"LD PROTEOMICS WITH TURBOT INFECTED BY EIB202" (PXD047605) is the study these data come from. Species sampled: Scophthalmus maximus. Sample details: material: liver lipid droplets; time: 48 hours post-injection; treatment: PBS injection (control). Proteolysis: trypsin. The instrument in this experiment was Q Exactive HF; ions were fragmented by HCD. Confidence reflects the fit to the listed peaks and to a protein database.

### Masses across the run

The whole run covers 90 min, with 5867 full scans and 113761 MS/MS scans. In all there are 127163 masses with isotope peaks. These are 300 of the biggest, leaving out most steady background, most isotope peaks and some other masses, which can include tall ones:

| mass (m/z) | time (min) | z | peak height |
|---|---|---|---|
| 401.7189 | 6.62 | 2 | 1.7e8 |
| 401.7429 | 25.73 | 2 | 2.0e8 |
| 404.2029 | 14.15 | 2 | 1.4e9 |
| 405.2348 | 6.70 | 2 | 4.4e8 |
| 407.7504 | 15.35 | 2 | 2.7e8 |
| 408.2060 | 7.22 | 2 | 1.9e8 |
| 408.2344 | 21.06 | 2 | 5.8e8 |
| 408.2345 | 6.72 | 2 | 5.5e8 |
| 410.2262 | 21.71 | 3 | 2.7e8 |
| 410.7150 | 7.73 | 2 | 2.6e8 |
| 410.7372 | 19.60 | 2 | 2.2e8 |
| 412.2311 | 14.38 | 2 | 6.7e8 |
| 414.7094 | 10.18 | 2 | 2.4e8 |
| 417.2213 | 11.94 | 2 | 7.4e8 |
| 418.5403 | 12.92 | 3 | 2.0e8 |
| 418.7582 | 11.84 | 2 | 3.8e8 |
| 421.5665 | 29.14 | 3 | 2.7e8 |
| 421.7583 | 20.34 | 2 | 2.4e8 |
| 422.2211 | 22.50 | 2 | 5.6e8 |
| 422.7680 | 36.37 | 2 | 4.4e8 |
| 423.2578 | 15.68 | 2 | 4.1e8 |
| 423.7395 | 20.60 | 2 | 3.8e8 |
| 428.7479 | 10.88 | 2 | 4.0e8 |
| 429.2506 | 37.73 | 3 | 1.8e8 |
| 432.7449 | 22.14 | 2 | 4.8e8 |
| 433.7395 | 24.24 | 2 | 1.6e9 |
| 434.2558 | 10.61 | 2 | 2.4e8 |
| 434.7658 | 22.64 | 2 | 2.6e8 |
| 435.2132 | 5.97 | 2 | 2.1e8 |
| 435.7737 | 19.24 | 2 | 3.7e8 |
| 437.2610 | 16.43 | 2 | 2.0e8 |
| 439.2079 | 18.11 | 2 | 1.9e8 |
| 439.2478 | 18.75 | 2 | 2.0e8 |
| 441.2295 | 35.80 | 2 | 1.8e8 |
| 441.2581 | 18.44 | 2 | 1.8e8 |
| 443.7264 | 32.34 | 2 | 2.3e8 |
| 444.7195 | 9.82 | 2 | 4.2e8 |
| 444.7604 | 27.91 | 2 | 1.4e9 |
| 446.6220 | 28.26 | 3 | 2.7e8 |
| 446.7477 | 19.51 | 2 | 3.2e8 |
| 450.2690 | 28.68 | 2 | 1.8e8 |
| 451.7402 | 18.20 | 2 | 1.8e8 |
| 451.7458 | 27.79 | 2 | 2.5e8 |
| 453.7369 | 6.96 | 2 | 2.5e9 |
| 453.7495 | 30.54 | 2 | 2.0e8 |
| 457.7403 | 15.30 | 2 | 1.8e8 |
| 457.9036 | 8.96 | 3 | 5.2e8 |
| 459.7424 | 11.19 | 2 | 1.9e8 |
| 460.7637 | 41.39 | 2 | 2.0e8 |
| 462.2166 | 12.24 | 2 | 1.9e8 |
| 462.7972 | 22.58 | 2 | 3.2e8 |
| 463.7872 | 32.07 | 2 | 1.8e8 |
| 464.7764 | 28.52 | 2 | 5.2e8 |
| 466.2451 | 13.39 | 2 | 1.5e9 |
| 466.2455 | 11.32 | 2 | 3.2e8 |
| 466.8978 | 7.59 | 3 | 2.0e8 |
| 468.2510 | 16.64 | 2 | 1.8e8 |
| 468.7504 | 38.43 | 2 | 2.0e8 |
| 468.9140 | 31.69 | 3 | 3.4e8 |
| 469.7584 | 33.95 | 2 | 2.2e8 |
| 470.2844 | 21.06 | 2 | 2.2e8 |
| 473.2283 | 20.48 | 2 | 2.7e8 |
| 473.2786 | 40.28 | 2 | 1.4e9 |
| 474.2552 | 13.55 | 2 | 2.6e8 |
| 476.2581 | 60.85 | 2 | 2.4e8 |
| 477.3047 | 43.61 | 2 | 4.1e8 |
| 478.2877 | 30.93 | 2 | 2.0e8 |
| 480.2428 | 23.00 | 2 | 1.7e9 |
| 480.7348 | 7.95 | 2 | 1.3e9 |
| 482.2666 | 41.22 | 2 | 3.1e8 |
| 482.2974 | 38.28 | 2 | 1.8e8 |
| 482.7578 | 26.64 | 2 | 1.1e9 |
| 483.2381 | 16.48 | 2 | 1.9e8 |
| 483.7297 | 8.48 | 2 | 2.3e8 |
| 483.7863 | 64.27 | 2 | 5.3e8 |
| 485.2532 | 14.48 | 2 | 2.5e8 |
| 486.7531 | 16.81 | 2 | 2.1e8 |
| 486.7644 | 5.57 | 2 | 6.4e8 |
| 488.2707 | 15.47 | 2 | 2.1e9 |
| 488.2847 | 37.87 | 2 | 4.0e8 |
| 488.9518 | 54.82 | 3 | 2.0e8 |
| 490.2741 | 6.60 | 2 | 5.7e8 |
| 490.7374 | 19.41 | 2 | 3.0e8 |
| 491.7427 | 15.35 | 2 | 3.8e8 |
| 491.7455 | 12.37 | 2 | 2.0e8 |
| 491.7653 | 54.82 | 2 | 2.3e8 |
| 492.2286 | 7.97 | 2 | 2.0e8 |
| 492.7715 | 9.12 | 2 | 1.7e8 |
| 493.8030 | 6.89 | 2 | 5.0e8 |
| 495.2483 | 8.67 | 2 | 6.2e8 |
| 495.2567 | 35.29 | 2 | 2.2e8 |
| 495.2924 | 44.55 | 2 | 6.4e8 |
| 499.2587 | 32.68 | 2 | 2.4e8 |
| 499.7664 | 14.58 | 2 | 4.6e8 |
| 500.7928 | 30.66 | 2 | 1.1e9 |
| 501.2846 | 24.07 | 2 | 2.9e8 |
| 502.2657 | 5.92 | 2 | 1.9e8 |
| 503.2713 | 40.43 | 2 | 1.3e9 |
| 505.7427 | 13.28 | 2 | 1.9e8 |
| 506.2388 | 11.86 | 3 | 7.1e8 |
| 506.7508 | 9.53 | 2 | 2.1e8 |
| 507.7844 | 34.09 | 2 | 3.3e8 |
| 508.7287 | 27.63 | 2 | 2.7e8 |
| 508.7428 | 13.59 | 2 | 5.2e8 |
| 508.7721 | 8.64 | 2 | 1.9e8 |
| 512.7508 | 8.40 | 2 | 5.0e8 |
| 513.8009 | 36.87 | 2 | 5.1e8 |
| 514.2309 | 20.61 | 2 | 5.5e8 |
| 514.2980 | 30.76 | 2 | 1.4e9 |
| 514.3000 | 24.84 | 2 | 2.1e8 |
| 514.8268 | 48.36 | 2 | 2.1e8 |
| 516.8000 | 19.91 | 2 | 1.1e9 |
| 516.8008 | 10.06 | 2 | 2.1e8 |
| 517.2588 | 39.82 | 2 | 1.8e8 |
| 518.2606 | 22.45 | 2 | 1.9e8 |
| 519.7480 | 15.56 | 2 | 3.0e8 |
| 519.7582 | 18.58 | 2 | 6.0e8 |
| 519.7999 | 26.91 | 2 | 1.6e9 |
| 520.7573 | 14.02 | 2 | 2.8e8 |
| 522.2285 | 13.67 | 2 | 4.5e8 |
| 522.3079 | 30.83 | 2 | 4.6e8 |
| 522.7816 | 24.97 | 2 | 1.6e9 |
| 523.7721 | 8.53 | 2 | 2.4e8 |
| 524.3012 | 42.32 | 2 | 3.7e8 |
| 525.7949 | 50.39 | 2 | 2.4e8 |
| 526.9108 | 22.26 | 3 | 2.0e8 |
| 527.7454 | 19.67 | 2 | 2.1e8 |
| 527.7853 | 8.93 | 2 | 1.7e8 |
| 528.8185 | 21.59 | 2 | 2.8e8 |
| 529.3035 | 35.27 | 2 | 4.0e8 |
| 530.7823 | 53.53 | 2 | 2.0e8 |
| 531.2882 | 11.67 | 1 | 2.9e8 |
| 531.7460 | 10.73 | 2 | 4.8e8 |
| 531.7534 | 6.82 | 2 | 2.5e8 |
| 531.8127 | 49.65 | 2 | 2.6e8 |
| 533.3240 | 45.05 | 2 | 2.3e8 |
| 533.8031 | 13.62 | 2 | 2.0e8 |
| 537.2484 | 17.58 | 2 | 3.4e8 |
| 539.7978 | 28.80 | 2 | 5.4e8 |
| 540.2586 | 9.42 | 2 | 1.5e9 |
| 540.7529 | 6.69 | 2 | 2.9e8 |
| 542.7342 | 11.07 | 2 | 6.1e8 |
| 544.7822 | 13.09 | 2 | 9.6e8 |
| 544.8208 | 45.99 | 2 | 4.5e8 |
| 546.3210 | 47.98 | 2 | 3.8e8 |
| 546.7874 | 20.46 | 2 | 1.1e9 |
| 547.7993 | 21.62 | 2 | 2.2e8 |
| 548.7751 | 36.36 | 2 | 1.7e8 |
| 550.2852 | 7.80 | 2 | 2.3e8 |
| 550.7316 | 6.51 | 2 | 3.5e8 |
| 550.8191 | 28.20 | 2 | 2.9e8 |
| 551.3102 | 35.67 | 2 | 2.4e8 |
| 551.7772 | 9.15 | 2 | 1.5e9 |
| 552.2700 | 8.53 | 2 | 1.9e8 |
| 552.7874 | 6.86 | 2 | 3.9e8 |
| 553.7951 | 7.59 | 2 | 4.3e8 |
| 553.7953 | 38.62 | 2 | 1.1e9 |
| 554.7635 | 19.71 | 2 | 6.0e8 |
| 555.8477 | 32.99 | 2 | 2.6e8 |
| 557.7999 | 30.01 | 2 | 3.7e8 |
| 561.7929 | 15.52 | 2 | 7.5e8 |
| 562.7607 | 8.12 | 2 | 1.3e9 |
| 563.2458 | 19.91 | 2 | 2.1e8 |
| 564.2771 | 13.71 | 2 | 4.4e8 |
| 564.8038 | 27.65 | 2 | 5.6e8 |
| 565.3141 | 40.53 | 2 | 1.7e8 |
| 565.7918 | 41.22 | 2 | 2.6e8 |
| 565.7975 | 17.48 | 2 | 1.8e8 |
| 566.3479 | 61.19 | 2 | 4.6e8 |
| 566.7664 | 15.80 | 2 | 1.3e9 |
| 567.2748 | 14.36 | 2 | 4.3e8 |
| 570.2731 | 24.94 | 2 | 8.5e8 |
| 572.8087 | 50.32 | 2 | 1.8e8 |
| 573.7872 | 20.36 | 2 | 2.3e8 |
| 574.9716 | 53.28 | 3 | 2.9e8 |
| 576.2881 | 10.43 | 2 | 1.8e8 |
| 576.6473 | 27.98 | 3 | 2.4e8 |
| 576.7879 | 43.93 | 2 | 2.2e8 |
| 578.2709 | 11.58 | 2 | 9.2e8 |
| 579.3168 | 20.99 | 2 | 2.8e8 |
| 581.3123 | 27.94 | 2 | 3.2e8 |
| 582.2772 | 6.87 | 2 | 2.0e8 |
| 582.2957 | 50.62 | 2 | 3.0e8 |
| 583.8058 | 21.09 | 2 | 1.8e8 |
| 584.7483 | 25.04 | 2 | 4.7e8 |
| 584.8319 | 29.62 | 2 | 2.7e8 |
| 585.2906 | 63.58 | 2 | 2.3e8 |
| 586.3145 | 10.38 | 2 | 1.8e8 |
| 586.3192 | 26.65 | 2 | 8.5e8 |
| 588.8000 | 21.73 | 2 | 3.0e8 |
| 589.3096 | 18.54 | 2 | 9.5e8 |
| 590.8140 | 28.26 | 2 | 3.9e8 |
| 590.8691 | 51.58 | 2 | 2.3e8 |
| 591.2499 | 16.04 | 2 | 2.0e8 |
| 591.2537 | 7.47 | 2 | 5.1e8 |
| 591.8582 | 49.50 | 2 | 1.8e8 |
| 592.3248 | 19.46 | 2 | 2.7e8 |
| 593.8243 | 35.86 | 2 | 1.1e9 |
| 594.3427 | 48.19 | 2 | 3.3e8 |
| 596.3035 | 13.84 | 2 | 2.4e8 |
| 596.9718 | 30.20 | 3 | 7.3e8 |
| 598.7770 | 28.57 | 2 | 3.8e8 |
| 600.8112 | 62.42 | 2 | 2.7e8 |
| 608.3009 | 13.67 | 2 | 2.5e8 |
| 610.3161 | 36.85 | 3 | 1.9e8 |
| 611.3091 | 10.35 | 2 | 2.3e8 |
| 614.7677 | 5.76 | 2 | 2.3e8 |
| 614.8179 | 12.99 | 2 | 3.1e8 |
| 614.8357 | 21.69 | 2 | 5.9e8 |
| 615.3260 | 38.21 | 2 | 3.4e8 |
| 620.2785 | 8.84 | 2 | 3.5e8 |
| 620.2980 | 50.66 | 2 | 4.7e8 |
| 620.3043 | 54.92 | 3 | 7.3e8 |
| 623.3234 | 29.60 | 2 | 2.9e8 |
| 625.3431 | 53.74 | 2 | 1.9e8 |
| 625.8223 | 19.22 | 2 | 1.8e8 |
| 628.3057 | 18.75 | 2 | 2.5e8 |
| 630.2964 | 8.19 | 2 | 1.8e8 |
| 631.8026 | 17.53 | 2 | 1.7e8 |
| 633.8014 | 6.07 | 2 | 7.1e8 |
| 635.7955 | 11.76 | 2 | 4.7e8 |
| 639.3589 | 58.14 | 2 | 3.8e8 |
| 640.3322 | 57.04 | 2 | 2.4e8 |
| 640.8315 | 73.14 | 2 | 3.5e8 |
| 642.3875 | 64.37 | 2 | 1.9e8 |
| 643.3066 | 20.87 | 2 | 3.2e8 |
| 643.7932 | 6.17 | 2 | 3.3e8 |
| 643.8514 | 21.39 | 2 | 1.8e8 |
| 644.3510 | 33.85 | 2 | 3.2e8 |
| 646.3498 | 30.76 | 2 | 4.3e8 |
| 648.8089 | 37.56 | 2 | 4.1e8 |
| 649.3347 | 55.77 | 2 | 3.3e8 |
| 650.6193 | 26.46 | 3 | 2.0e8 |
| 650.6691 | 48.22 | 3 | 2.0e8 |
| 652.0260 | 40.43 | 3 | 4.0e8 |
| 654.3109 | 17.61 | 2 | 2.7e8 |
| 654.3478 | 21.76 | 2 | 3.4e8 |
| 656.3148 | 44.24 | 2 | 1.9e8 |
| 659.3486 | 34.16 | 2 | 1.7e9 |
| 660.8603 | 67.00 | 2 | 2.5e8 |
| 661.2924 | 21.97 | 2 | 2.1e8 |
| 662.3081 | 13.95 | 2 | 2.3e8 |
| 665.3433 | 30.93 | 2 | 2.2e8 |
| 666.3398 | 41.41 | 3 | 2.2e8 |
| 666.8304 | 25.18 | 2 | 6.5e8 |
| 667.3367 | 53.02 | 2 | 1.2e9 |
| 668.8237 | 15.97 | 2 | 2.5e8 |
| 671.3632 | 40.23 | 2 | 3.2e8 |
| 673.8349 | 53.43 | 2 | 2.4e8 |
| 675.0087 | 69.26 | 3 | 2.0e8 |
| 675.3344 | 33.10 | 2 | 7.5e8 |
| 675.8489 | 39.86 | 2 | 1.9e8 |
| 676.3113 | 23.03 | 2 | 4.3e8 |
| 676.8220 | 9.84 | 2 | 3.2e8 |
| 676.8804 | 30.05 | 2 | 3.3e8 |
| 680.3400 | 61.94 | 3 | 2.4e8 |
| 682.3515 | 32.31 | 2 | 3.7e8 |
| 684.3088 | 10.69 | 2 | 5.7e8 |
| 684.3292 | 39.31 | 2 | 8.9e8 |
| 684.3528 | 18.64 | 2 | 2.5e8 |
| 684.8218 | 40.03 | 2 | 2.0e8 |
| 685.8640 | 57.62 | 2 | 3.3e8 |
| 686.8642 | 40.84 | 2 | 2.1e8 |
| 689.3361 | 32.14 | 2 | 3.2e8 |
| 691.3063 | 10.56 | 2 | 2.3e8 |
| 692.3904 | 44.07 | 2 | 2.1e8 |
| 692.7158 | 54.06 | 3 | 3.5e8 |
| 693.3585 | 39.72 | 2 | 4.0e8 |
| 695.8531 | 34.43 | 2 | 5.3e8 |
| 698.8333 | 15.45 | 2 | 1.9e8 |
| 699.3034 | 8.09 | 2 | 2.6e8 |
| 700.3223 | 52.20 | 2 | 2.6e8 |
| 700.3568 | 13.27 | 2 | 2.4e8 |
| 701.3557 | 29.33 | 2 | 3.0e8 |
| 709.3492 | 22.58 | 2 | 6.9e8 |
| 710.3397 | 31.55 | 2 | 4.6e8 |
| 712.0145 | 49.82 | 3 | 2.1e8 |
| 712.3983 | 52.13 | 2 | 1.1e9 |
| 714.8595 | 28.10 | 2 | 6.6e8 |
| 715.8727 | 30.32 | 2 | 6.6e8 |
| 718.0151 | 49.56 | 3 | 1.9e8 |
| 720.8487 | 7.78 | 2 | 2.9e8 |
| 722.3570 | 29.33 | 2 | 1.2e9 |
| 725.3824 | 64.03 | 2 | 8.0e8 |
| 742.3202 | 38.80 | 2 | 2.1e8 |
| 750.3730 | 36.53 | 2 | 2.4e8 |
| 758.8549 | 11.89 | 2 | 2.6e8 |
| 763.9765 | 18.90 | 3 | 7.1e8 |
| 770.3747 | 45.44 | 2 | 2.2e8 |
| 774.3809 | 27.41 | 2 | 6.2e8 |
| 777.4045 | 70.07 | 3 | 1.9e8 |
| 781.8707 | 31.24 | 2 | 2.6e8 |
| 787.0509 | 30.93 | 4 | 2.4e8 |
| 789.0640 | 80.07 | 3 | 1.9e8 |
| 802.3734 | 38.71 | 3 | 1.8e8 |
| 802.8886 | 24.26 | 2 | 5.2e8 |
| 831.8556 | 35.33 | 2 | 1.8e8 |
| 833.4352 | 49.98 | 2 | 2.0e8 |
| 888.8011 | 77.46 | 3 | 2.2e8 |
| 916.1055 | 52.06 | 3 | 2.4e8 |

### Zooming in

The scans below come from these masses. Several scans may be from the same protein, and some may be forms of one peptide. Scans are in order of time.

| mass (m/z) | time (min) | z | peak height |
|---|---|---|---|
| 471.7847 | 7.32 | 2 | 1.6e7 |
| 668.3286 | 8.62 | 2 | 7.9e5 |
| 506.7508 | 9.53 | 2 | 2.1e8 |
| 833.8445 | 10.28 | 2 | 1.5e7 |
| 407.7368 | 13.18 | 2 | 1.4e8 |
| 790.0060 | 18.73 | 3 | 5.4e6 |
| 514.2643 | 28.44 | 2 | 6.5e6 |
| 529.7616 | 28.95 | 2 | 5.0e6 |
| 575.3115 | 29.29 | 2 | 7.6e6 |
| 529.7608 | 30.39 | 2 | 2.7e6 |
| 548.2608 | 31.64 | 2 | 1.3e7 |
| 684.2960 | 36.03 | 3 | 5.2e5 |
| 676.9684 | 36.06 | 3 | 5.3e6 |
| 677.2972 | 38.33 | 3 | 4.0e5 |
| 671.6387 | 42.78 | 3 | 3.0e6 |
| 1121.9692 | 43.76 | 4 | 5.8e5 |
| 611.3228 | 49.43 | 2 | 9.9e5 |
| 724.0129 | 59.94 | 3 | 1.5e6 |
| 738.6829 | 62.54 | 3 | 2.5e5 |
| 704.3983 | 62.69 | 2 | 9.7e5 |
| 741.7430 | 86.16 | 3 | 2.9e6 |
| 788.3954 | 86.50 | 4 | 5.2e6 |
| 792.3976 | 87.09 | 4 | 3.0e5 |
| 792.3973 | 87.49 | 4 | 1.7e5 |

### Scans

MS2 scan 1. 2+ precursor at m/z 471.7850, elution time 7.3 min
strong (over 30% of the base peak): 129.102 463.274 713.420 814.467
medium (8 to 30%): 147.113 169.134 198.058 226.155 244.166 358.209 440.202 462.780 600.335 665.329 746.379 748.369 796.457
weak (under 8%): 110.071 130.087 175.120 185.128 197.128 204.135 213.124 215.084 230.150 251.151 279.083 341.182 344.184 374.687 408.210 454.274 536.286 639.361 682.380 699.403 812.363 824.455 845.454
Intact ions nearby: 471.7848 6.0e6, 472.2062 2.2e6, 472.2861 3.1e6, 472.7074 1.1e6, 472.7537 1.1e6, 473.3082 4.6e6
Possible identities: {"KTLEINPK": "99%"}
Source protein: Endoplasmin (hsp90b1, A0A2U9BVA6)
Fragment ions: 129.102 -> y1-H2O, 130.087 -> y1-NH3, 147.113 -> y1, 213.124 -> b2-NH3, 226.155 -> y2-H2O, 230.150 -> b2, 244.166 -> y2, 341.182 -> y3-NH3, 344.184 -> TLE internal, 358.209 -> y3, 462.780 -> p-H2O++, 463.274 -> p-NH3++, 600.335 -> y5, 682.380 -> b6-NH3, 699.403 -> b6, 713.420 -> y6, 796.457 -> b7, 814.467 -> y7

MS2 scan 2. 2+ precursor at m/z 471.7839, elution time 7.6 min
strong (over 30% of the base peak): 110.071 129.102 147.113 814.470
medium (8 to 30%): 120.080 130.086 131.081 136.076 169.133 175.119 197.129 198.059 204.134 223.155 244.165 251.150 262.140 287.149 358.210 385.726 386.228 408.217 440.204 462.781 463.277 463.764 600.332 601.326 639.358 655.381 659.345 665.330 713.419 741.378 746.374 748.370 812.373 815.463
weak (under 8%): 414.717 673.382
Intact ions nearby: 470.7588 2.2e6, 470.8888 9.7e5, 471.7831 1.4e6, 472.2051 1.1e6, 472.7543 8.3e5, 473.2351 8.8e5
Same precursor as scan 1 and at about the same time. Shared peaks include that scan's y1, y2, y3, y5, y6 and y7.
Possible identities: {"KTLEINPK": "99%"}
Source protein: Endoplasmin (hsp90b1, A0A2U9BVA6)
Fragment ions: 129.102 -> y1-H2O, 130.086 -> y1-NH3, 147.113 -> y1, 244.165 -> y2, 358.210 -> y3, 462.781 -> p-H2O++, 463.277 -> p-NH3++, 600.332 -> y5, 713.419 -> y6, 814.470 -> y7

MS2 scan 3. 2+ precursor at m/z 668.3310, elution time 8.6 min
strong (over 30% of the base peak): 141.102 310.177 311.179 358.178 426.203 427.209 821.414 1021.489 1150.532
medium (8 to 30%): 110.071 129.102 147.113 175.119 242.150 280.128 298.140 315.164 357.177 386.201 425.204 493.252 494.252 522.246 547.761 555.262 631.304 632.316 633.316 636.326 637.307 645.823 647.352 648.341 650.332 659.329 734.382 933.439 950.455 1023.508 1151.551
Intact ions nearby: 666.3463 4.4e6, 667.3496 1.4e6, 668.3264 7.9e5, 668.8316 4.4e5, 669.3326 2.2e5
Possible identities: {"(+57.02)-KEAESSPFVER": "65%", "K(+57.02)EAESSPFVER": "20%"}
The doubt is over which residue is modified.
Source protein: Endoplasmin (hsp90b1, A0A2U9BVA6)
Fragment ions (top candidate): 175.119 -> y1, 298.140 -> b2-NH3, 315.164 -> b2, 386.201 -> b3, 647.352 -> y5, 659.329 -> p-H2O++, 734.382 -> y6, 821.414 -> y7, 933.439 -> b8, 950.455 -> y8, 1021.489 -> y9, 1150.532 -> y10

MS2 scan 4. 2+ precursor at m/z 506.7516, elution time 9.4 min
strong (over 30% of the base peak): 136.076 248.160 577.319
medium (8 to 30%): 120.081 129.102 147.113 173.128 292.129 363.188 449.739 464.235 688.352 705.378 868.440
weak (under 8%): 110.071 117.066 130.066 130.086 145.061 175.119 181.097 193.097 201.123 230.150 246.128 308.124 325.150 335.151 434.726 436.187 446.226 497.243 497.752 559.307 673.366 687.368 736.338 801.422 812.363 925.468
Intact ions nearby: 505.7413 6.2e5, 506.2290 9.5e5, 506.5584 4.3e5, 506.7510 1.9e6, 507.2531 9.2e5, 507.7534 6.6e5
Possible identities: {"SGYQLTDTK": "99%"}
Source protein: Endoplasmin (hsp90b1, A0A2U9BVA6)
Fragment ions: 117.066 -> a2, 129.102 -> y1-H2O, 130.086 -> y1-NH3, 136.076 -> imm(Y), 145.061 -> b2, 147.113 -> y1, 230.150 -> y2-H2O, 248.160 -> y2, 292.129 -> YQ internal, 308.124 -> b3, 363.188 -> y3, 434.726 -> y7++, 436.187 -> b4, 446.226 -> y4-H2O, 464.235 -> y4, 559.307 -> y5-H2O, 577.319 -> y5, 687.368 -> y6-H2O, 688.352 -> y6-NH3, 705.378 -> y6, 868.440 -> y7, 925.468 -> y8

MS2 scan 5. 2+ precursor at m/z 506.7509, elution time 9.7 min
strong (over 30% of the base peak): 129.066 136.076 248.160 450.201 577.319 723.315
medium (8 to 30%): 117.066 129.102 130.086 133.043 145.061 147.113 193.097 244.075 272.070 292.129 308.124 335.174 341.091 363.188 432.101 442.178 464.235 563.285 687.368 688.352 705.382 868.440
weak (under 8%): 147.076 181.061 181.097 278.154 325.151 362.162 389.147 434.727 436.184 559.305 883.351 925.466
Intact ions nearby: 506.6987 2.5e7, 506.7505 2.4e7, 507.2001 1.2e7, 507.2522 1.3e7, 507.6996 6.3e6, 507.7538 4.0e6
Same precursor as scan 4 and at about the same time. The peaks in common include that scan's y2, y3, y4, y5, y6, y7, y7++ and y8.
Possible identities: {"SGYQLTDTK": "99%"}
Source protein: Endoplasmin (hsp90b1, A0A2U9BVA6)
Fragment ions: 117.066 -> a2, 129.102 -> y1-H2O, 130.086 -> y1-NH3, 136.076 -> imm(Y), 145.061 -> b2, 147.113 -> y1, 248.160 -> y2, 292.129 -> YQ internal, 308.124 -> b3, 363.188 -> y3, 434.727 -> y7++, 436.184 -> b4, 464.235 -> y4, 559.305 -> y5-H2O, 577.319 -> y5, 687.368 -> y6-H2O, 688.352 -> y6-NH3, 705.382 -> y6, 868.440 -> y7, 925.466 -> y8

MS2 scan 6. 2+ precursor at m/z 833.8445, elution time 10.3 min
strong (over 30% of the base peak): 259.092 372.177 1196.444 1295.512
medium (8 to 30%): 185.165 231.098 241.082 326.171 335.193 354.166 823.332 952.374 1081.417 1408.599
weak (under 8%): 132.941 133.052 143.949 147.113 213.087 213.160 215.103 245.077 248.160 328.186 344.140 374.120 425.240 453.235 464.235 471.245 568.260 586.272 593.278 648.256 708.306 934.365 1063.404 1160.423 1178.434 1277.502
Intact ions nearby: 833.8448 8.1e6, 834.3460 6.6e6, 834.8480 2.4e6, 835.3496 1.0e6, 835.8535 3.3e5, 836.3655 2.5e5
Possible identities: {"EEIVDEEDDEESTK": "99%"}
Source protein: Endoplasmin (hsp90b1, A0A2U9BVA6)
Fragment ions: 147.113 -> y1, 185.165 -> IV-CO internal, 213.160 -> IV internal, 215.103 -> VD internal, 231.098 -> a2, 241.082 -> b2-H2O, 245.077 -> DE internal, 248.160 -> y2, 259.092 -> b2, 328.186 -> IVD internal, 335.193 -> y3, 354.166 -> b3-H2O, 372.177 -> b3, 374.120 -> DEE internal, 453.235 -> b4-H2O, 464.235 -> y4, 471.245 -> b4, 568.260 -> b5-H2O, 586.272 -> b5, 593.278 -> y5, 648.256 -> y11++, 708.306 -> y6, 823.332 -> y7, 934.365 -> y8-H2O, 952.374 -> y8, 1063.404 -> y9-H2O, 1081.417 -> y9, 1178.434 -> y10-H2O, 1196.444 -> y10, 1277.502 -> y11-H2O, 1295.512 -> y11, 1408.599 -> y12

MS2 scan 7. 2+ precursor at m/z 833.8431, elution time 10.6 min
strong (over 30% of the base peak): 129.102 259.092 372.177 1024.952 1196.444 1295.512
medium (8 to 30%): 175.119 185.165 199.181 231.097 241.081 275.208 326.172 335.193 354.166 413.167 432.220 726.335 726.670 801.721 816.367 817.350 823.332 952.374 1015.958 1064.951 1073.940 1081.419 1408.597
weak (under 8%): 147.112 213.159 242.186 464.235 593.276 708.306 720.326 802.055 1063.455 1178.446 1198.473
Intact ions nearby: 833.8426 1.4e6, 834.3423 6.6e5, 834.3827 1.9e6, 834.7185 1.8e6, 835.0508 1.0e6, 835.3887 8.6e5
Same precursor as scan 6 and at about the same time. Recurring here: scan 6's y5, y6, y7, y8, y9, y10, y11 and y12.
Possible identities: {"EEIVDEEDDEESTK": "99%"}
Source protein: Endoplasmin (hsp90b1, A0A2U9BVA6)
Fragment ions: 129.102 -> y1-H2O, 147.112 -> y1, 185.165 -> IV-CO internal, 213.159 -> IV internal, 231.097 -> a2, 241.081 -> b2-H2O, 259.092 -> b2, 335.193 -> y3, 354.166 -> b3-H2O, 372.177 -> b3, 464.235 -> y4, 593.276 -> y5, 708.306 -> y6, 823.332 -> y7, 952.374 -> y8, 1081.419 -> y9, 1196.444 -> y10, 1295.512 -> y11, 1408.597 -> y12

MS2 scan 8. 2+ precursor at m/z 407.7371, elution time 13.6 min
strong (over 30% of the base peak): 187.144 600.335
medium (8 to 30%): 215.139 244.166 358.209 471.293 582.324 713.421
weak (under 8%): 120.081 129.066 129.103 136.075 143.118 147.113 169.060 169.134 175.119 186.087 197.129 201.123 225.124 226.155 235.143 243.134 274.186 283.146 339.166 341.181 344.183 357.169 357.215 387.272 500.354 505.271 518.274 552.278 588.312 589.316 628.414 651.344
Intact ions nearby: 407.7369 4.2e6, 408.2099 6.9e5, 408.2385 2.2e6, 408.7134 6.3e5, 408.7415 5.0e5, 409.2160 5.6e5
Relative to scan 2, this peptide measures about 128.09 Da lighter. Shared peaks include scan 2's y1, y2, y3, y5 and y6.
Possible identities: {"TLEINPK": "99%"}
Source protein: Endoplasmin (hsp90b1, A0A2U9BVA6)
Fragment ions: 129.103 -> y1-H2O, 147.113 -> y1, 187.144 -> a2, 197.129 -> b2-H2O, 215.139 -> b2, 225.124 -> LE-H2O internal, 226.155 -> y2-H2O, 243.134 -> LE internal, 244.166 -> y2, 341.181 -> y3-NH3, 344.183 -> b3, 357.215 -> y6++, 358.209 -> y3, 471.293 -> y4, 582.324 -> y5-H2O, 600.335 -> y5, 713.421 -> y6

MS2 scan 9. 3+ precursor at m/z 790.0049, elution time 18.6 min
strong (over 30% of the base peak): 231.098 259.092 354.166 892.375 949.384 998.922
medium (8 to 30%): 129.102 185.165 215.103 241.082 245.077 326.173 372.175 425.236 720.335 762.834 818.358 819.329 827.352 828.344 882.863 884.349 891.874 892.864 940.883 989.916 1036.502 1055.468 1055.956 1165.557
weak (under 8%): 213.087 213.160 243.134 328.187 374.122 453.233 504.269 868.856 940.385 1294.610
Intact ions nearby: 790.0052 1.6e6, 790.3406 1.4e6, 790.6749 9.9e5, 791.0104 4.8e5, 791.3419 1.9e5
Against scan 6, this peptide measures about 701.32 Da heavier. Recurring here: that scan's b2 and b3. Moved by the same mass, divided by the ion's charge: that scan's y3 to 1036.502 (y9 here), y4 to 1165.557 (y10 here), y5 to 1294.610 (y11 here), y11++ to 998.922 (y17++ here).
Possible identities: {"EEIVDEEDDEESTKTDKDEL": "99%"}
Source protein: Endoplasmin (hsp90b1, A0A2U9BVA6)
Fragment ions: 185.165 -> IV-CO internal, 213.160 -> IV internal, 215.103 -> VD internal, 231.098 -> a2, 241.082 -> b2-H2O, 243.134 -> y2-H2O, 245.077 -> DE internal, 259.092 -> b2, 328.187 -> IVD internal, 354.166 -> b3-H2O, 372.175 -> b3, 374.122 -> DEE internal, 453.233 -> b4-H2O, 504.269 -> y4, 720.335 -> y6, 762.834 -> y13++, 818.358 -> y14-H2O++, 827.352 -> y14++, 882.863 -> y15-H2O++, 891.874 -> y15++, 892.375 -> y15++ M+1, 940.385 -> y16-H2O++, 940.883 -> y16-NH3++, 949.384 -> y16++, 989.916 -> y17-H2O++, 998.922 -> y17++, 1036.502 -> y9, 1055.468 -> y18++, 1165.557 -> y10, 1294.610 -> y11

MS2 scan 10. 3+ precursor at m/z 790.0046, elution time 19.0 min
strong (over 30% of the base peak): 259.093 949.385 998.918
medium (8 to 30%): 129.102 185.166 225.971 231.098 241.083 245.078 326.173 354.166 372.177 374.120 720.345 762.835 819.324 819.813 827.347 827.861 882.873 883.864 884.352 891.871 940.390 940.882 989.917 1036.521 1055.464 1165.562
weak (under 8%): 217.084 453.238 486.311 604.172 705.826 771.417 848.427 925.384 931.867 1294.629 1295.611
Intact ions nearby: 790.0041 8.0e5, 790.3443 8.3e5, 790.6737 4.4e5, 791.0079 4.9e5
Same precursor as scan 9 and at about the same time. The peaks in common include scan 9's y9, y10, y13++, y14++, y15++, y16++, y17++ and y18++.
Possible identities: {"EEIVDEEDDEESTKTDKDEL": "99%"}
Source protein: Endoplasmin (hsp90b1, A0A2U9BVA6)
Fragment ions: 217.084 -> ES internal, 231.098 -> a2, 241.083 -> b2-H2O, 245.078 -> DE internal, 259.093 -> b2, 354.166 -> b3-H2O, 372.177 -> b3, 374.120 -> DEE internal, 453.238 -> b4-H2O, 720.345 -> y6, 762.835 -> y13++, 827.347 -> y14++, 848.427 -> y7, 882.873 -> y15-H2O++, 891.871 -> y15++, 940.390 -> y16-H2O++, 940.882 -> y16-NH3++, 949.385 -> y16++, 989.917 -> y17-H2O++, 998.918 -> y17++, 1036.521 -> y9, 1055.464 -> y18++, 1165.562 -> y10

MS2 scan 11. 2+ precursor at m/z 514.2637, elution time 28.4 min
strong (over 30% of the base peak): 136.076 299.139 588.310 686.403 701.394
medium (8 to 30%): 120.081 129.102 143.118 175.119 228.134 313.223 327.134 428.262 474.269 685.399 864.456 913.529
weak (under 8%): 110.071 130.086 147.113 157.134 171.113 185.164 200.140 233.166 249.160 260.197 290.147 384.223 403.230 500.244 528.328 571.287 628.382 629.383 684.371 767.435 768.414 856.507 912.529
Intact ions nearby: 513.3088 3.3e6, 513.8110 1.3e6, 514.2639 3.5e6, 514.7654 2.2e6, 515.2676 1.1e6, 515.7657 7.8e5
Possible identities: {"YYLNALDR": "99%"}
Source protein: a variant or close relative of Guanine nucleotide-binding protein subunit alpha (SMAX5B_021945, A0A2U9CI49)
Fragment ions: 136.076 -> imm(Y), 175.119 -> y1, 200.140 -> LN-CO internal, 228.134 -> LN internal, 290.147 -> y2, 299.139 -> a2, 327.134 -> b2, 403.230 -> y3, 474.269 -> y4, 571.287 -> y5-NH3, 588.310 -> y5, 684.371 -> y6-NH3, 701.394 -> y6, 864.456 -> y7

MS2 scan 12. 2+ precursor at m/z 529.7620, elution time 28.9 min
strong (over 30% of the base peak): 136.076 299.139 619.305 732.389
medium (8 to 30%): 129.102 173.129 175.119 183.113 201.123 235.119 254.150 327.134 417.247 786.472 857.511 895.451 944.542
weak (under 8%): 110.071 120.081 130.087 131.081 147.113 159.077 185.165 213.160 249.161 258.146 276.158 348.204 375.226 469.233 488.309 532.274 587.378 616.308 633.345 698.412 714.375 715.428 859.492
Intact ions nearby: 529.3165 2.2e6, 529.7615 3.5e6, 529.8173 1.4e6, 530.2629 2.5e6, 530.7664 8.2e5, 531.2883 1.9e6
Possible identities: {"YYLSDLER": "99%"}
Source protein: a variant or close relative of Guanine nucleotide-binding protein subunit alpha (SMAX5B_021945, A0A2U9CI49)
Fragment ions: 136.076 -> imm(Y), 175.119 -> y1, 299.139 -> a2, 327.134 -> b2, 417.247 -> y3, 532.274 -> y4, 619.305 -> y5, 714.375 -> y6-H2O, 732.389 -> y6, 895.451 -> y7
Probably mixed in: LSAAQVLVEK, 2+, precursor 529.32. Ions: 147.113 -> y1, 201.123 -> b2, 276.158 -> y2, 375.226 -> y3, 488.309 -> y4, 587.378 -> y5, 786.472 -> y7, 857.511 -> y8, 944.542 -> y9

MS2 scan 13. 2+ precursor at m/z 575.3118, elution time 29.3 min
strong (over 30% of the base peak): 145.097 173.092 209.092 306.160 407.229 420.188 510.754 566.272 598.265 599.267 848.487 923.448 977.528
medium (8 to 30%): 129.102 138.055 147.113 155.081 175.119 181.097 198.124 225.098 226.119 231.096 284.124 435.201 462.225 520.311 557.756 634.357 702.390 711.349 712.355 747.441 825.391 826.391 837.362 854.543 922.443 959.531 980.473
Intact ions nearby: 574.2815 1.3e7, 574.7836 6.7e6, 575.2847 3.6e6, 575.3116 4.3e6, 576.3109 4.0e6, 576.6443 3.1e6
Possible identities: {"ATETLNIPYK": "99%"}
Source protein: a variant or close relative of Guanine nucleotide-binding protein subunit alpha (SMAX5B_021945, A0A2U9CI49)
Fragment ions: 129.102 -> y1-H2O, 145.097 -> a2, 147.113 -> y1, 155.081 -> b2-H2O, 173.092 -> b2, 284.124 -> b3-H2O, 407.229 -> y3, 520.311 -> y4, 634.357 -> y5, 747.441 -> y6, 848.487 -> y7, 977.528 -> y8

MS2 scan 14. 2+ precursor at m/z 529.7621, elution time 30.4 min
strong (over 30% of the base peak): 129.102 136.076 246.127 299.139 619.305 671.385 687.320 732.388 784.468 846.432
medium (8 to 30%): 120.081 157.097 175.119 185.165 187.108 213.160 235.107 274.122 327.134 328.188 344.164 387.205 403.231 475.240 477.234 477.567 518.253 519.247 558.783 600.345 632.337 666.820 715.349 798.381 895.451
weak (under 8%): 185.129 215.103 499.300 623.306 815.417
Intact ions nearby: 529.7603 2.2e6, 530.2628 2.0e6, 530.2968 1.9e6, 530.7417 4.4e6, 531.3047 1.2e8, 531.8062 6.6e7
Possible identities: {"YYLTDLDR": "99%"}
Source protein: Guanine nucleotide-binding protein subunit alpha (SMAX5B_021945, A0A2U9CI49)
Fragment ions: 136.076 -> imm(Y), 175.119 -> y1, 299.139 -> a2, 327.134 -> b2, 403.231 -> y3, 518.253 -> y4, 619.305 -> y5, 732.388 -> y6, 895.451 -> y7
Probably mixed in: C(+57.02)LIATGGIPR, 2+, precursor 529.29. Ions: 274.122 -> b2, 387.205 -> b3, 499.300 -> y5, 600.345 -> y6, 671.385 -> y7, 784.468 -> y8

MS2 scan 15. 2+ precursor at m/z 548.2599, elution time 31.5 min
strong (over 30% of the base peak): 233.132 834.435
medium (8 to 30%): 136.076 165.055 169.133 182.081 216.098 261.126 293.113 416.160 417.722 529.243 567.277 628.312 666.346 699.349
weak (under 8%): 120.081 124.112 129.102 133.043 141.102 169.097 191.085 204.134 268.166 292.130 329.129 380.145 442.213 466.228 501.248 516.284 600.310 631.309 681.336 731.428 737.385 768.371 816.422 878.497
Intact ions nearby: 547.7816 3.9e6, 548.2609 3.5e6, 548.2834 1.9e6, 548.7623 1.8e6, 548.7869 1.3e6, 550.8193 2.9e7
Possible identities: {"SPC(+57.02)ALVASQY": "99%"}
Source protein: Endoplasmin (hsp90b1, A0A2U9BVA6)
Fragment ions: 133.043 -> imm(C(cam)), 136.076 -> imm(Y), 182.081 -> y1, 292.130 -> y2-H2O, 293.113 -> y2-NH3, 329.129 -> PC(+57.02)A internal, 380.145 -> y3-NH3, 416.160 -> b4, 442.213 -> PC(+57.02)AL internal, 501.248 -> a5, 529.243 -> b5, 567.277 -> y5, 628.312 -> b6, 681.336 -> b7-H2O, 699.349 -> b7, 768.371 -> b8-H2O

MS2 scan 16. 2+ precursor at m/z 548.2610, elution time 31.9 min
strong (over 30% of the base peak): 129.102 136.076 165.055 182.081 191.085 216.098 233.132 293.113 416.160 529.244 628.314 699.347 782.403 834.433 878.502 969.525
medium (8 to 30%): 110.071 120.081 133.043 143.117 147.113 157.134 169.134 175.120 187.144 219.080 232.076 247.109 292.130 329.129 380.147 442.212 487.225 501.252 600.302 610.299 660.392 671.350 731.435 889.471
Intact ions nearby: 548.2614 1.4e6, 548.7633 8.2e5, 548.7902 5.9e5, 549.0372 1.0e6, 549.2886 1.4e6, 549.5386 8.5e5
Same precursor as scan 15 and at about the same time. Recurring here: scan 15's b4, b5, b6, b7 and y1.
Possible identities: {"SPC(+57.02)ALVASQY": "99%"}
Source protein: Endoplasmin (hsp90b1, A0A2U9BVA6)
Fragment ions: 133.043 -> imm(C(cam)), 136.076 -> imm(Y), 182.081 -> y1, 292.130 -> y2-H2O, 293.113 -> y2-NH3, 329.129 -> PC(+57.02)A internal, 380.147 -> y3-NH3, 416.160 -> b4, 442.212 -> PC(+57.02)AL internal, 501.252 -> a5, 529.244 -> b5, 610.299 -> b6-H2O, 628.314 -> b6, 671.350 -> a7, 699.347 -> b7

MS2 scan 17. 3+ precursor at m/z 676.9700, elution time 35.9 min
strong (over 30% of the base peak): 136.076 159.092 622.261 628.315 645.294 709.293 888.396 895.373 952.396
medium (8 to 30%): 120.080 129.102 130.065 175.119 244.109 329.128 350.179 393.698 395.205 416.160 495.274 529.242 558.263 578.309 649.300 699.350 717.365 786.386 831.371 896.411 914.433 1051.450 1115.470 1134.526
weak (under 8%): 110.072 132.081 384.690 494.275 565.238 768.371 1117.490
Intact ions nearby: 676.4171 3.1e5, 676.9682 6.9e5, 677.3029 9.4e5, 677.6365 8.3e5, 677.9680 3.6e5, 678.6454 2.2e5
Compared with scan 16, this peptide measures about 933.38 Da heavier. Recurring here: scan 16's b4, b5, b6 and b7.
Possible identities: {"SPC(+57.02)ALVASQYGWSGNM(+15.99)ER": "98%"}
Source protein: Endoplasmin (hsp90b1, A0A2U9BVA6)
Fragment ions: 136.076 -> imm(Y), 159.092 -> imm(W), 175.119 -> y1, 244.109 -> GW internal, 329.128 -> PC(+57.02)A internal, 416.160 -> b4, 529.242 -> b5, 558.263 -> y5-CH4SO, 565.238 -> y4, 622.261 -> y5, 628.315 -> b6, 645.294 -> y6-CH4SO, 699.350 -> b7, 709.293 -> y6, 768.371 -> b8-H2O, 786.386 -> b8, 831.371 -> y7-CH4SO, 888.396 -> y8-CH4SO, 895.373 -> y7, 914.433 -> b9, 952.396 -> y8, 1117.490 -> b11-NH3, 1134.526 -> b11

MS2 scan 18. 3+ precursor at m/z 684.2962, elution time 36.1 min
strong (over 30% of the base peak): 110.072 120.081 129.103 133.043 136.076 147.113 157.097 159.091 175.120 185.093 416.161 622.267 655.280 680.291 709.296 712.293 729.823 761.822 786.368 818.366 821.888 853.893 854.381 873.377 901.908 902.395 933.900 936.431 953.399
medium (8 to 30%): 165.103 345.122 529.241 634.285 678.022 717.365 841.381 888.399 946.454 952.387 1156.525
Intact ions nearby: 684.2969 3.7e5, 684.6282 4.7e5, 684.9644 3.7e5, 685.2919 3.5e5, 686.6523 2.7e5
Possible identities: no confident match

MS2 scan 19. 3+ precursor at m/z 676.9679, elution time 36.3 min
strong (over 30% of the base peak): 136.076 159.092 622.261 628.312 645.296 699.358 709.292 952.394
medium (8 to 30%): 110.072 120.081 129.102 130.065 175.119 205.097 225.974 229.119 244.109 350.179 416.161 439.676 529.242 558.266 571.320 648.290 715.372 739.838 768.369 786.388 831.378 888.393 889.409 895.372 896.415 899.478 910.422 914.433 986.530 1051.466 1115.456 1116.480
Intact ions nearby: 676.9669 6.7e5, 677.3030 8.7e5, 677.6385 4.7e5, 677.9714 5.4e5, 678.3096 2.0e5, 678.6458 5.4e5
The same precursor as scan 17 and at about the same time. Shared peaks include that scan's b6, b8, b9, y1, y5, y6, y7 and y8.
Possible identities: {"SPC(+57.02)ALVASQYGWSGNM(+15.99)ER": "98%"}
Source protein: Endoplasmin (hsp90b1, A0A2U9BVA6)
Fragment ions: 136.076 -> imm(Y), 159.092 -> imm(W), 175.119 -> y1, 244.109 -> GW internal, 416.161 -> b4, 439.676 -> y7-NH3++, 529.242 -> b5, 558.266 -> y5-CH4SO, 622.261 -> y5, 628.312 -> b6, 645.296 -> y6-CH4SO, 709.292 -> y6, 768.369 -> b8-H2O, 786.388 -> b8, 831.378 -> y7-CH4SO, 888.393 -> y8-CH4SO, 895.372 -> y7, 914.433 -> b9, 952.394 -> y8, 1115.456 -> y9

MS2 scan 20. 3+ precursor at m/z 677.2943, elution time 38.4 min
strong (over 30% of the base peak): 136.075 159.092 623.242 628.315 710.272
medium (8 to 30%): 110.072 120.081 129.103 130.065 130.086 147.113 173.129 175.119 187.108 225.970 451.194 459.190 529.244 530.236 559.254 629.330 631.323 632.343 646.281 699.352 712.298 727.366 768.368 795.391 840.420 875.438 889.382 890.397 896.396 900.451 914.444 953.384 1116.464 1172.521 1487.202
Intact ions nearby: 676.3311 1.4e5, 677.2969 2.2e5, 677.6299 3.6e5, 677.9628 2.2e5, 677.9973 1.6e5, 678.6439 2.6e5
Relative to scan 17, the neutral mass is about 0.97 Da heavier. Shared peaks include scan 17's b5, b6, b7, b9 and y1. Moved by the same mass: scan 17's y5 to 623.242, y6 to 710.272, y8 to 953.384.
Possible identities: {"SPC(+57.02)ALVASQYGWSGN(+0.98)M(+15.99)ER": "98%"}
Source protein: Endoplasmin (hsp90b1, A0A2U9BVA6)
Fragment ions: 136.075 -> imm(Y), 159.092 -> imm(W), 175.119 -> y1, 451.194 -> y3, 529.244 -> b5, 623.242 -> y5, 628.315 -> b6, 646.281 -> y6-CH4SO, 699.352 -> b7, 710.272 -> y6, 768.368 -> b8-H2O, 889.382 -> y8-CH4SO, 914.444 -> b9, 953.384 -> y8, 1116.464 -> y9

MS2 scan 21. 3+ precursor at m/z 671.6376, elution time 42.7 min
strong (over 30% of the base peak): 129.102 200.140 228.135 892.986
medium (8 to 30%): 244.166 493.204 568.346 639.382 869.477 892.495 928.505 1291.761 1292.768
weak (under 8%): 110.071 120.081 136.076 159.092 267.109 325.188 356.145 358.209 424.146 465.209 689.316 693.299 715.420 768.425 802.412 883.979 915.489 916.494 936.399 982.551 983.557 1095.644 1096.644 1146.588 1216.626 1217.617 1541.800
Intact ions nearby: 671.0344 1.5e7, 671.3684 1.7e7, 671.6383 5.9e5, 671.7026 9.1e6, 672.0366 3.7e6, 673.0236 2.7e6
Possible identities: {"SPC(+57.02)ALVASQYGWSGNMER": "60%"}
Source protein: Endoplasmin (hsp90b1, A0A2U9BVA6), if the peptide is right
Fragment ions: 136.076 -> imm(Y), 159.092 -> imm(W), 693.299 -> y6, 936.399 -> y8

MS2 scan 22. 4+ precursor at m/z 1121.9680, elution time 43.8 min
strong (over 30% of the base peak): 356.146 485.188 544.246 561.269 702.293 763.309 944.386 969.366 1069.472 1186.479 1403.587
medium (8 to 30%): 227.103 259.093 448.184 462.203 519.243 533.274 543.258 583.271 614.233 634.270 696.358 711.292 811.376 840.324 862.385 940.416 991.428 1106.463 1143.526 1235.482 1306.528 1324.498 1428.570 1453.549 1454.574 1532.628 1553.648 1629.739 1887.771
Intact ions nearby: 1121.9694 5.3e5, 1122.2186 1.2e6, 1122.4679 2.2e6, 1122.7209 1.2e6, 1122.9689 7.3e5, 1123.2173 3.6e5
Possible identities: {"LSM(+15.99)NVPLDEQIDEEPEEEPEEEPEEEPAEDEVEDNEEK": "90%"}
Source protein: Endoplasmin (hsp90b1, A0A2U9BVA6)
Fragment ions: 227.103 -> EP internal, 259.093 -> EE internal, 356.146 -> EEP internal, 448.184 -> SM(+15.99)NV internal, 462.203 -> b4, 485.188 -> EEPE internal, 519.243 -> y4, 533.274 -> a5, 543.258 -> b5-H2O, 544.246 -> b5-NH3, 561.269 -> b5, 583.271 -> PLDEQ internal, 634.270 -> y5, 696.358 -> PLDEQI internal, 702.293 -> y12++, 763.309 -> y6, 862.385 -> y7, 944.386 -> y16++, 991.428 -> y8, 1106.463 -> y9, 1143.526 -> b10, 1186.479 -> y20++, 1235.482 -> y10, 1306.528 -> y11, 1403.587 -> y12, 1428.570 -> y24++, 1532.628 -> y13, 1629.739 -> b14, 1887.771 -> y16

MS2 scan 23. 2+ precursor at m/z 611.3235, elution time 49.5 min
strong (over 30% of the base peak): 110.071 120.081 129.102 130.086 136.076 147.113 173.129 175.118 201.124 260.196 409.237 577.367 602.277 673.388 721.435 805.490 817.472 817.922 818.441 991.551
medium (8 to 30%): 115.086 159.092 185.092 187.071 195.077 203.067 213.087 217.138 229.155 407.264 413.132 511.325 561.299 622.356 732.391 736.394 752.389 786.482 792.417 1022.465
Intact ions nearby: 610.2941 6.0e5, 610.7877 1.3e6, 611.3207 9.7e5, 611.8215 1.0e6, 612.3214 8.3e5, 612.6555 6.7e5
Possible identities: {"ETGEDLGIFIK": "99%"}
Source protein: Putative partitioning defective 3-like B-like (SMAX5B_002440, A0A2U9AVY8)
Fragment ions: 120.081 -> imm(F), 129.102 -> y1-H2O, 130.086 -> y1-NH3, 147.113 -> y1, 213.087 -> b2-H2O, 260.196 -> y2, 407.264 -> y3, 577.367 -> y5, 805.490 -> y7, 991.551 -> y9

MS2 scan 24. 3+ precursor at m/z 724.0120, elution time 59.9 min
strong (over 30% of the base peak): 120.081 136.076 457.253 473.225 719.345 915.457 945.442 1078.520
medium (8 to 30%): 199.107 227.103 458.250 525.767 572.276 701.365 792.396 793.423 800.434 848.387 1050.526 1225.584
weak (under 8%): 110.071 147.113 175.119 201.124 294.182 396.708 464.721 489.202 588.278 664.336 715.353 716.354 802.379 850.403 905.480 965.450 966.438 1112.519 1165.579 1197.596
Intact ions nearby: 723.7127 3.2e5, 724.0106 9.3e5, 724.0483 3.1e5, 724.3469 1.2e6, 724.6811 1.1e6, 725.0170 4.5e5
Possible identities: {"ISYSHLVDYFPEFDGPQR": "99%"}
Source protein: Guanine nucleotide-binding protein subunit alpha (SMAX5B_021945, A0A2U9CI49)
Fragment ions: 110.071 -> imm(H), 120.081 -> imm(F), 136.076 -> imm(Y), 175.119 -> y1, 199.107 -> PE-CO internal, 201.124 -> b2, 227.103 -> PE internal, 457.253 -> y4, 473.225 -> y8++, 572.276 -> y5, 588.278 -> b5, 701.365 -> b6, 719.345 -> y6, 800.434 -> b7, 848.387 -> y7, 915.457 -> b8, 945.442 -> y8, 1050.526 -> a9, 1078.520 -> b9, 1197.596 -> a10, 1225.584 -> b10

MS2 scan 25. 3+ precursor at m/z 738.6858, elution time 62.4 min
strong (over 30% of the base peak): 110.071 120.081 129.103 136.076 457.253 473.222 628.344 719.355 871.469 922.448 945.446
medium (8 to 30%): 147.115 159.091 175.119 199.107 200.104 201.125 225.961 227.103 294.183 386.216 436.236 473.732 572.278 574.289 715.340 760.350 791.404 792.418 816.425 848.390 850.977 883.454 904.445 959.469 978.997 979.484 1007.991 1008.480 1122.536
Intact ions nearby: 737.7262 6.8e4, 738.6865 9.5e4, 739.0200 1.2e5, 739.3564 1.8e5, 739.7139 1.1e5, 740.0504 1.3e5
Possible identities: {"IMYSHLVDYFPEFDGPQR": "90%"}
Source protein: a variant or close relative of Guanine nucleotide-binding protein subunit alpha (SMAX5B_021945, A0A2U9CI49)
Fragment ions: 110.071 -> imm(H), 120.081 -> imm(F), 136.076 -> imm(Y), 175.119 -> y1, 199.107 -> PE-CO internal, 227.103 -> PE internal, 457.253 -> y4, 473.222 -> y8++, 572.278 -> y5, 719.355 -> y6, 848.390 -> y7, 945.446 -> y8, 959.469 -> b8, 1122.536 -> b9

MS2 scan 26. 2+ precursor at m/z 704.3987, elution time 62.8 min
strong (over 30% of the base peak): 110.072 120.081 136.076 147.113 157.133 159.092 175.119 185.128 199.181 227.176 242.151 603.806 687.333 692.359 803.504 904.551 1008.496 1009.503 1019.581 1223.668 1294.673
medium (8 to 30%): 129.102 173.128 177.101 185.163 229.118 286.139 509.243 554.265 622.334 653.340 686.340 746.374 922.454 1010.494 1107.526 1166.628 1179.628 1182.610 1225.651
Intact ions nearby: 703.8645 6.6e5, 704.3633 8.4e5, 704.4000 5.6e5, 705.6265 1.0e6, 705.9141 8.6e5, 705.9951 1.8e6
Possible identities: {"IAGFDTPYIVAIK": "99%"}
Source protein: Guanine nucleotide-binding protein subunit alpha (SMAX5B_021945, A0A2U9CI49)
Fragment ions: 120.081 -> imm(F), 129.102 -> y1-H2O, 136.076 -> imm(Y), 147.113 -> y1, 157.133 -> a2, 185.128 -> b2, 242.151 -> b3, 803.504 -> y7, 904.551 -> y8, 1019.581 -> y9, 1223.668 -> y11

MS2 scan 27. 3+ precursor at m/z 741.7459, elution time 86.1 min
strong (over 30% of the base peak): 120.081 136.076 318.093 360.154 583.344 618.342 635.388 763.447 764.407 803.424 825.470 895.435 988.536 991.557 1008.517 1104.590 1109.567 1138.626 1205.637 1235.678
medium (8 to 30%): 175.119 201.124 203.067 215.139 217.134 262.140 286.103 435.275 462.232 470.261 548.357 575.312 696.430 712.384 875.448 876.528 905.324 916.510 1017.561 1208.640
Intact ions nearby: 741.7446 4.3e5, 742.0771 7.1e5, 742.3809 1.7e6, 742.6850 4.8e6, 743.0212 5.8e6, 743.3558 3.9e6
Possible identities: {"IPTTGIIEYPFDLQSIIFR": "90%"}
Source protein: Guanine nucleotide-binding protein subunit alpha (SMAX5B_021945, A0A2U9CI49)
Fragment ions: 120.081 -> imm(F), 136.076 -> imm(Y), 175.119 -> y1, 201.124 -> SI internal, 360.154 -> PFD internal, 435.275 -> y3, 470.261 -> b5, 548.357 -> y4, 583.344 -> b6, 618.342 -> y10++, 635.388 -> y5, 696.430 -> b7, 763.447 -> y6, 825.470 -> b8, 876.528 -> y7, 988.536 -> b9, 991.557 -> y8, 1138.626 -> y9, 1235.678 -> y10
Probably mixed in: SDDITEDELVTLMQQFVDK, 3+, precursor 742.69. Ions: 203.067 -> b2, 262.140 -> y2, 318.093 -> b3, 895.435 -> y7, 1008.517 -> y8, 1109.567 -> y9, 1208.640 -> y10

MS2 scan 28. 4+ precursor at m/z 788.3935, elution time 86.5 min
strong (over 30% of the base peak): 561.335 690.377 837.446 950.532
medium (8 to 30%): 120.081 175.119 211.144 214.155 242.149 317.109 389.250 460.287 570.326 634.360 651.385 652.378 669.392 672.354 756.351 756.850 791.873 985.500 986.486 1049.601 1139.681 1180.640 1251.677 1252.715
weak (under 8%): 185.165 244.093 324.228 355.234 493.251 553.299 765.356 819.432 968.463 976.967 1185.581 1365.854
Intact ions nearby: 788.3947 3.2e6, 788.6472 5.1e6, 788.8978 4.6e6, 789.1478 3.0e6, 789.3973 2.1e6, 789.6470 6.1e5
Possible identities: {"QILNTVSNDAEDQTAADLAMVLFETATLR": "99%"}
Source protein: Endoplasmin (hsp90b1, A0A2U9BVA6)
Fragment ions: 120.081 -> imm(F), 175.119 -> y1, 214.155 -> a2, 242.149 -> b2, 244.093 -> DQ internal, 317.109 -> SND internal, 355.234 -> b3, 389.250 -> y3, 460.287 -> y4, 553.299 -> b5-NH3, 561.335 -> y5, 570.326 -> b5, 651.385 -> b6-H2O, 669.392 -> b6, 690.377 -> y6, 819.432 -> y7-H2O, 837.446 -> y7, 950.532 -> y8, 968.463 -> b9-NH3, 985.500 -> b9, 1049.601 -> y9, 1180.640 -> y10, 1185.581 -> b11, 1251.677 -> y11

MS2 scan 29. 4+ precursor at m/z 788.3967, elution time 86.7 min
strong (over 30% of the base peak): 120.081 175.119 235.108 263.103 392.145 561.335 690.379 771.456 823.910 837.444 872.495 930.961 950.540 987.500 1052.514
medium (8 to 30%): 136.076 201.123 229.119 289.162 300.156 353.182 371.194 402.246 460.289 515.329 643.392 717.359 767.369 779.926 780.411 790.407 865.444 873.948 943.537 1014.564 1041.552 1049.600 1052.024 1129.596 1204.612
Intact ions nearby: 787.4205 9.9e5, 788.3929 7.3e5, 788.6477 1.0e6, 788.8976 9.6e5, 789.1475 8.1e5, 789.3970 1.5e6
Same precursor as scan 28 and at about the same time. Shared peaks include scan 28's y1, y4, y5, y6, y7, y8 and y9.
Possible identities: {"QILNTVSNDAEDQTAADLAMVLFETATLR": "90%"}
Source protein: Endoplasmin (hsp90b1, A0A2U9BVA6)
Fragment ions: 120.081 -> imm(F), 175.119 -> y1, 300.156 -> ADL internal, 371.194 -> AADL internal, 460.289 -> y4, 561.335 -> y5, 690.379 -> y6, 837.444 -> y7, 950.540 -> y8, 1049.600 -> y9

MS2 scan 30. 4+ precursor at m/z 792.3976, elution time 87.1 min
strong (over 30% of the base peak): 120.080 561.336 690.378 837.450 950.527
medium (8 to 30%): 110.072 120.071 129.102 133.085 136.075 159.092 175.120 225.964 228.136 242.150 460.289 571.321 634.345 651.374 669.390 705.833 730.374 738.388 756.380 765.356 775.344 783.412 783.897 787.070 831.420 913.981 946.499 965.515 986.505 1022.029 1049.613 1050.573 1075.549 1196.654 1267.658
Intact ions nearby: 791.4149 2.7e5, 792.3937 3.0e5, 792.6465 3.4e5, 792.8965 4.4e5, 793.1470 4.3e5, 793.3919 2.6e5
Against scan 29, this peptide measures about 16.00 Da heavier. Shared peaks include that scan's y1, y4, y5, y6, y7, y8 and y9.
Possible identities: {"QILNTVSNDAEDQTAADLAM(+15.99)VLFETATLR": "90%"}
Source protein: Endoplasmin (hsp90b1, A0A2U9BVA6)
Fragment ions: 120.080 -> imm(F), 175.120 -> y1, 228.136 -> LN internal, 242.150 -> b2, 460.289 -> y4, 561.336 -> y5, 634.345 -> y11++, 651.374 -> b6-H2O, 669.390 -> b6, 690.378 -> y6, 837.450 -> y7, 950.527 -> y8, 1049.613 -> y9, 1196.654 -> y10, 1267.658 -> y11

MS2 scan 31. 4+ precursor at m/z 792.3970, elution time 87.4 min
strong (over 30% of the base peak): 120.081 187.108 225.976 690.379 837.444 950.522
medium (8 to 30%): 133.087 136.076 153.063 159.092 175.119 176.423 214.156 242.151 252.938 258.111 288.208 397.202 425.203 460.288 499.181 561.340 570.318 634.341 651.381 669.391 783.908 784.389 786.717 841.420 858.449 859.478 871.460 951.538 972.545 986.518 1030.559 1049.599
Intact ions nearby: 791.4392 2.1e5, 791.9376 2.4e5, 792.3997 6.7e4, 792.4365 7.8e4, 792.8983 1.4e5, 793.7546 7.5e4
Same precursor as scan 30 and at about the same time. Shared peaks include that scan's y1, y4, y5, y6, y7, y8, y9 and y11++.
Possible identities: {"QILNTVSNDAEDQTAADLAM(+15.99)VLFETATLR": "90%"}
Source protein: Endoplasmin (hsp90b1, A0A2U9BVA6)
Fragment ions: 120.081 -> imm(F), 175.119 -> y1, 187.108 -> VS internal, 214.156 -> a2, 242.151 -> b2, 288.208 -> y2, 460.288 -> y4, 561.340 -> y5, 570.318 -> b5, 634.341 -> y11++, 651.381 -> b6-H2O, 669.391 -> b6, 690.379 -> y6, 783.908 -> y14++, 837.444 -> y7, 950.522 -> y8, 1049.599 -> y9

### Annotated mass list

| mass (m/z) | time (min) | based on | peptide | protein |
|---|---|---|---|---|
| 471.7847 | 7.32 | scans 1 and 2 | KTLEINPK | hsp90b1 |
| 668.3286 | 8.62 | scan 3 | (+57.02)-KEAESSPFVER (site uncertain) | hsp90b1 |
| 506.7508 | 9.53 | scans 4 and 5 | SGYQLTDTK | hsp90b1 |
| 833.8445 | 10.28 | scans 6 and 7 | EEIVDEEDDEESTK | hsp90b1 |
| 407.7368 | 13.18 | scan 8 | TLEINPK | hsp90b1 |
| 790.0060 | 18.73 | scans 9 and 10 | EEIVDEEDDEESTKTDKDEL | hsp90b1 |
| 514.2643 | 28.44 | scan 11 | YYLNALDR | a variant or close relative of Guanine nucleotide-binding protein subunit alpha (A0A2U9CI49) |
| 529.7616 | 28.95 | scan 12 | YYLSDLER | a variant or close relative of Guanine nucleotide-binding protein subunit alpha (A0A2U9CI49) |
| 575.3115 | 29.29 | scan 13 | ATETLNIPYK | a variant or close relative of Guanine nucleotide-binding protein subunit alpha (A0A2U9CI49) |
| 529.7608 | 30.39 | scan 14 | YYLTDLDR | Guanine nucleotide-binding protein subunit alpha (A0A2U9CI49) |
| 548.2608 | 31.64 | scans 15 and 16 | SPC(+57.02)ALVASQY | hsp90b1 |
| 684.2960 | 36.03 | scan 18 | no label | - |
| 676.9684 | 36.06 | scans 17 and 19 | SPC(+57.02)ALVASQYGWSGNM(+15.99)ER | hsp90b1 |
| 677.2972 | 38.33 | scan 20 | SPC(+57.02)ALVASQYGWSGN(+0.98)M(+15.99)ER | hsp90b1 |
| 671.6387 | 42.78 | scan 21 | SPC(+57.02)ALVASQYGWSGNMER (uncertain) | hsp90b1, if the peptide is right |
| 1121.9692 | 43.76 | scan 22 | LSM(+15.99)NVPLDEQIDEEPEEEPEEEPEEEPAEDEVEDNEEK | hsp90b1 |
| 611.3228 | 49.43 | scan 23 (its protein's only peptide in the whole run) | ETGEDLGIFIK | Putative partitioning defective 3-like B-like (A0A2U9AVY8) (rests on one peptide) |
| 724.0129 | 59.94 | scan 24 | ISYSHLVDYFPEFDGPQR | Guanine nucleotide-binding protein subunit alpha (A0A2U9CI49) |
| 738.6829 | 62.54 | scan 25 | IMYSHLVDYFPEFDGPQR | a variant or close relative of Guanine nucleotide-binding protein subunit alpha (A0A2U9CI49) |
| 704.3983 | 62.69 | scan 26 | IAGFDTPYIVAIK | Guanine nucleotide-binding protein subunit alpha (A0A2U9CI49) |
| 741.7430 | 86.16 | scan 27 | IPTTGIIEYPFDLQSIIFR | Guanine nucleotide-binding protein subunit alpha (A0A2U9CI49) |
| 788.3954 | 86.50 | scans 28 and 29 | QILNTVSNDAEDQTAADLAMVLFETATLR | hsp90b1 |
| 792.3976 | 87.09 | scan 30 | QILNTVSNDAEDQTAADLAM(+15.99)VLFETATLR | hsp90b1 |
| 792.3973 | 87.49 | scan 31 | QILNTVSNDAEDQTAADLAM(+15.99)VLFETATLR | hsp90b1 |

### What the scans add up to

- Scans 1, 2, 3, 4, 5, 6, 7, 8, 9, 10, 15, 16, 17, 19, 20, 22, 28, 29, 30 and 31: 10 peptides of Endoplasmin (hsp90b1, A0A2U9BVA6). These scans cover residues 629-639, 725-742, 765-772, 778-815 and 827-884 of its 884 residues. Scan 21 may belong here too.
- Scans 11, 12, 13, 14, 24, 25, 26 and 27: 8 peptides of Guanine nucleotide-binding protein subunit alpha (SMAX5B_021945, A0A2U9CI49) or of its close relatives.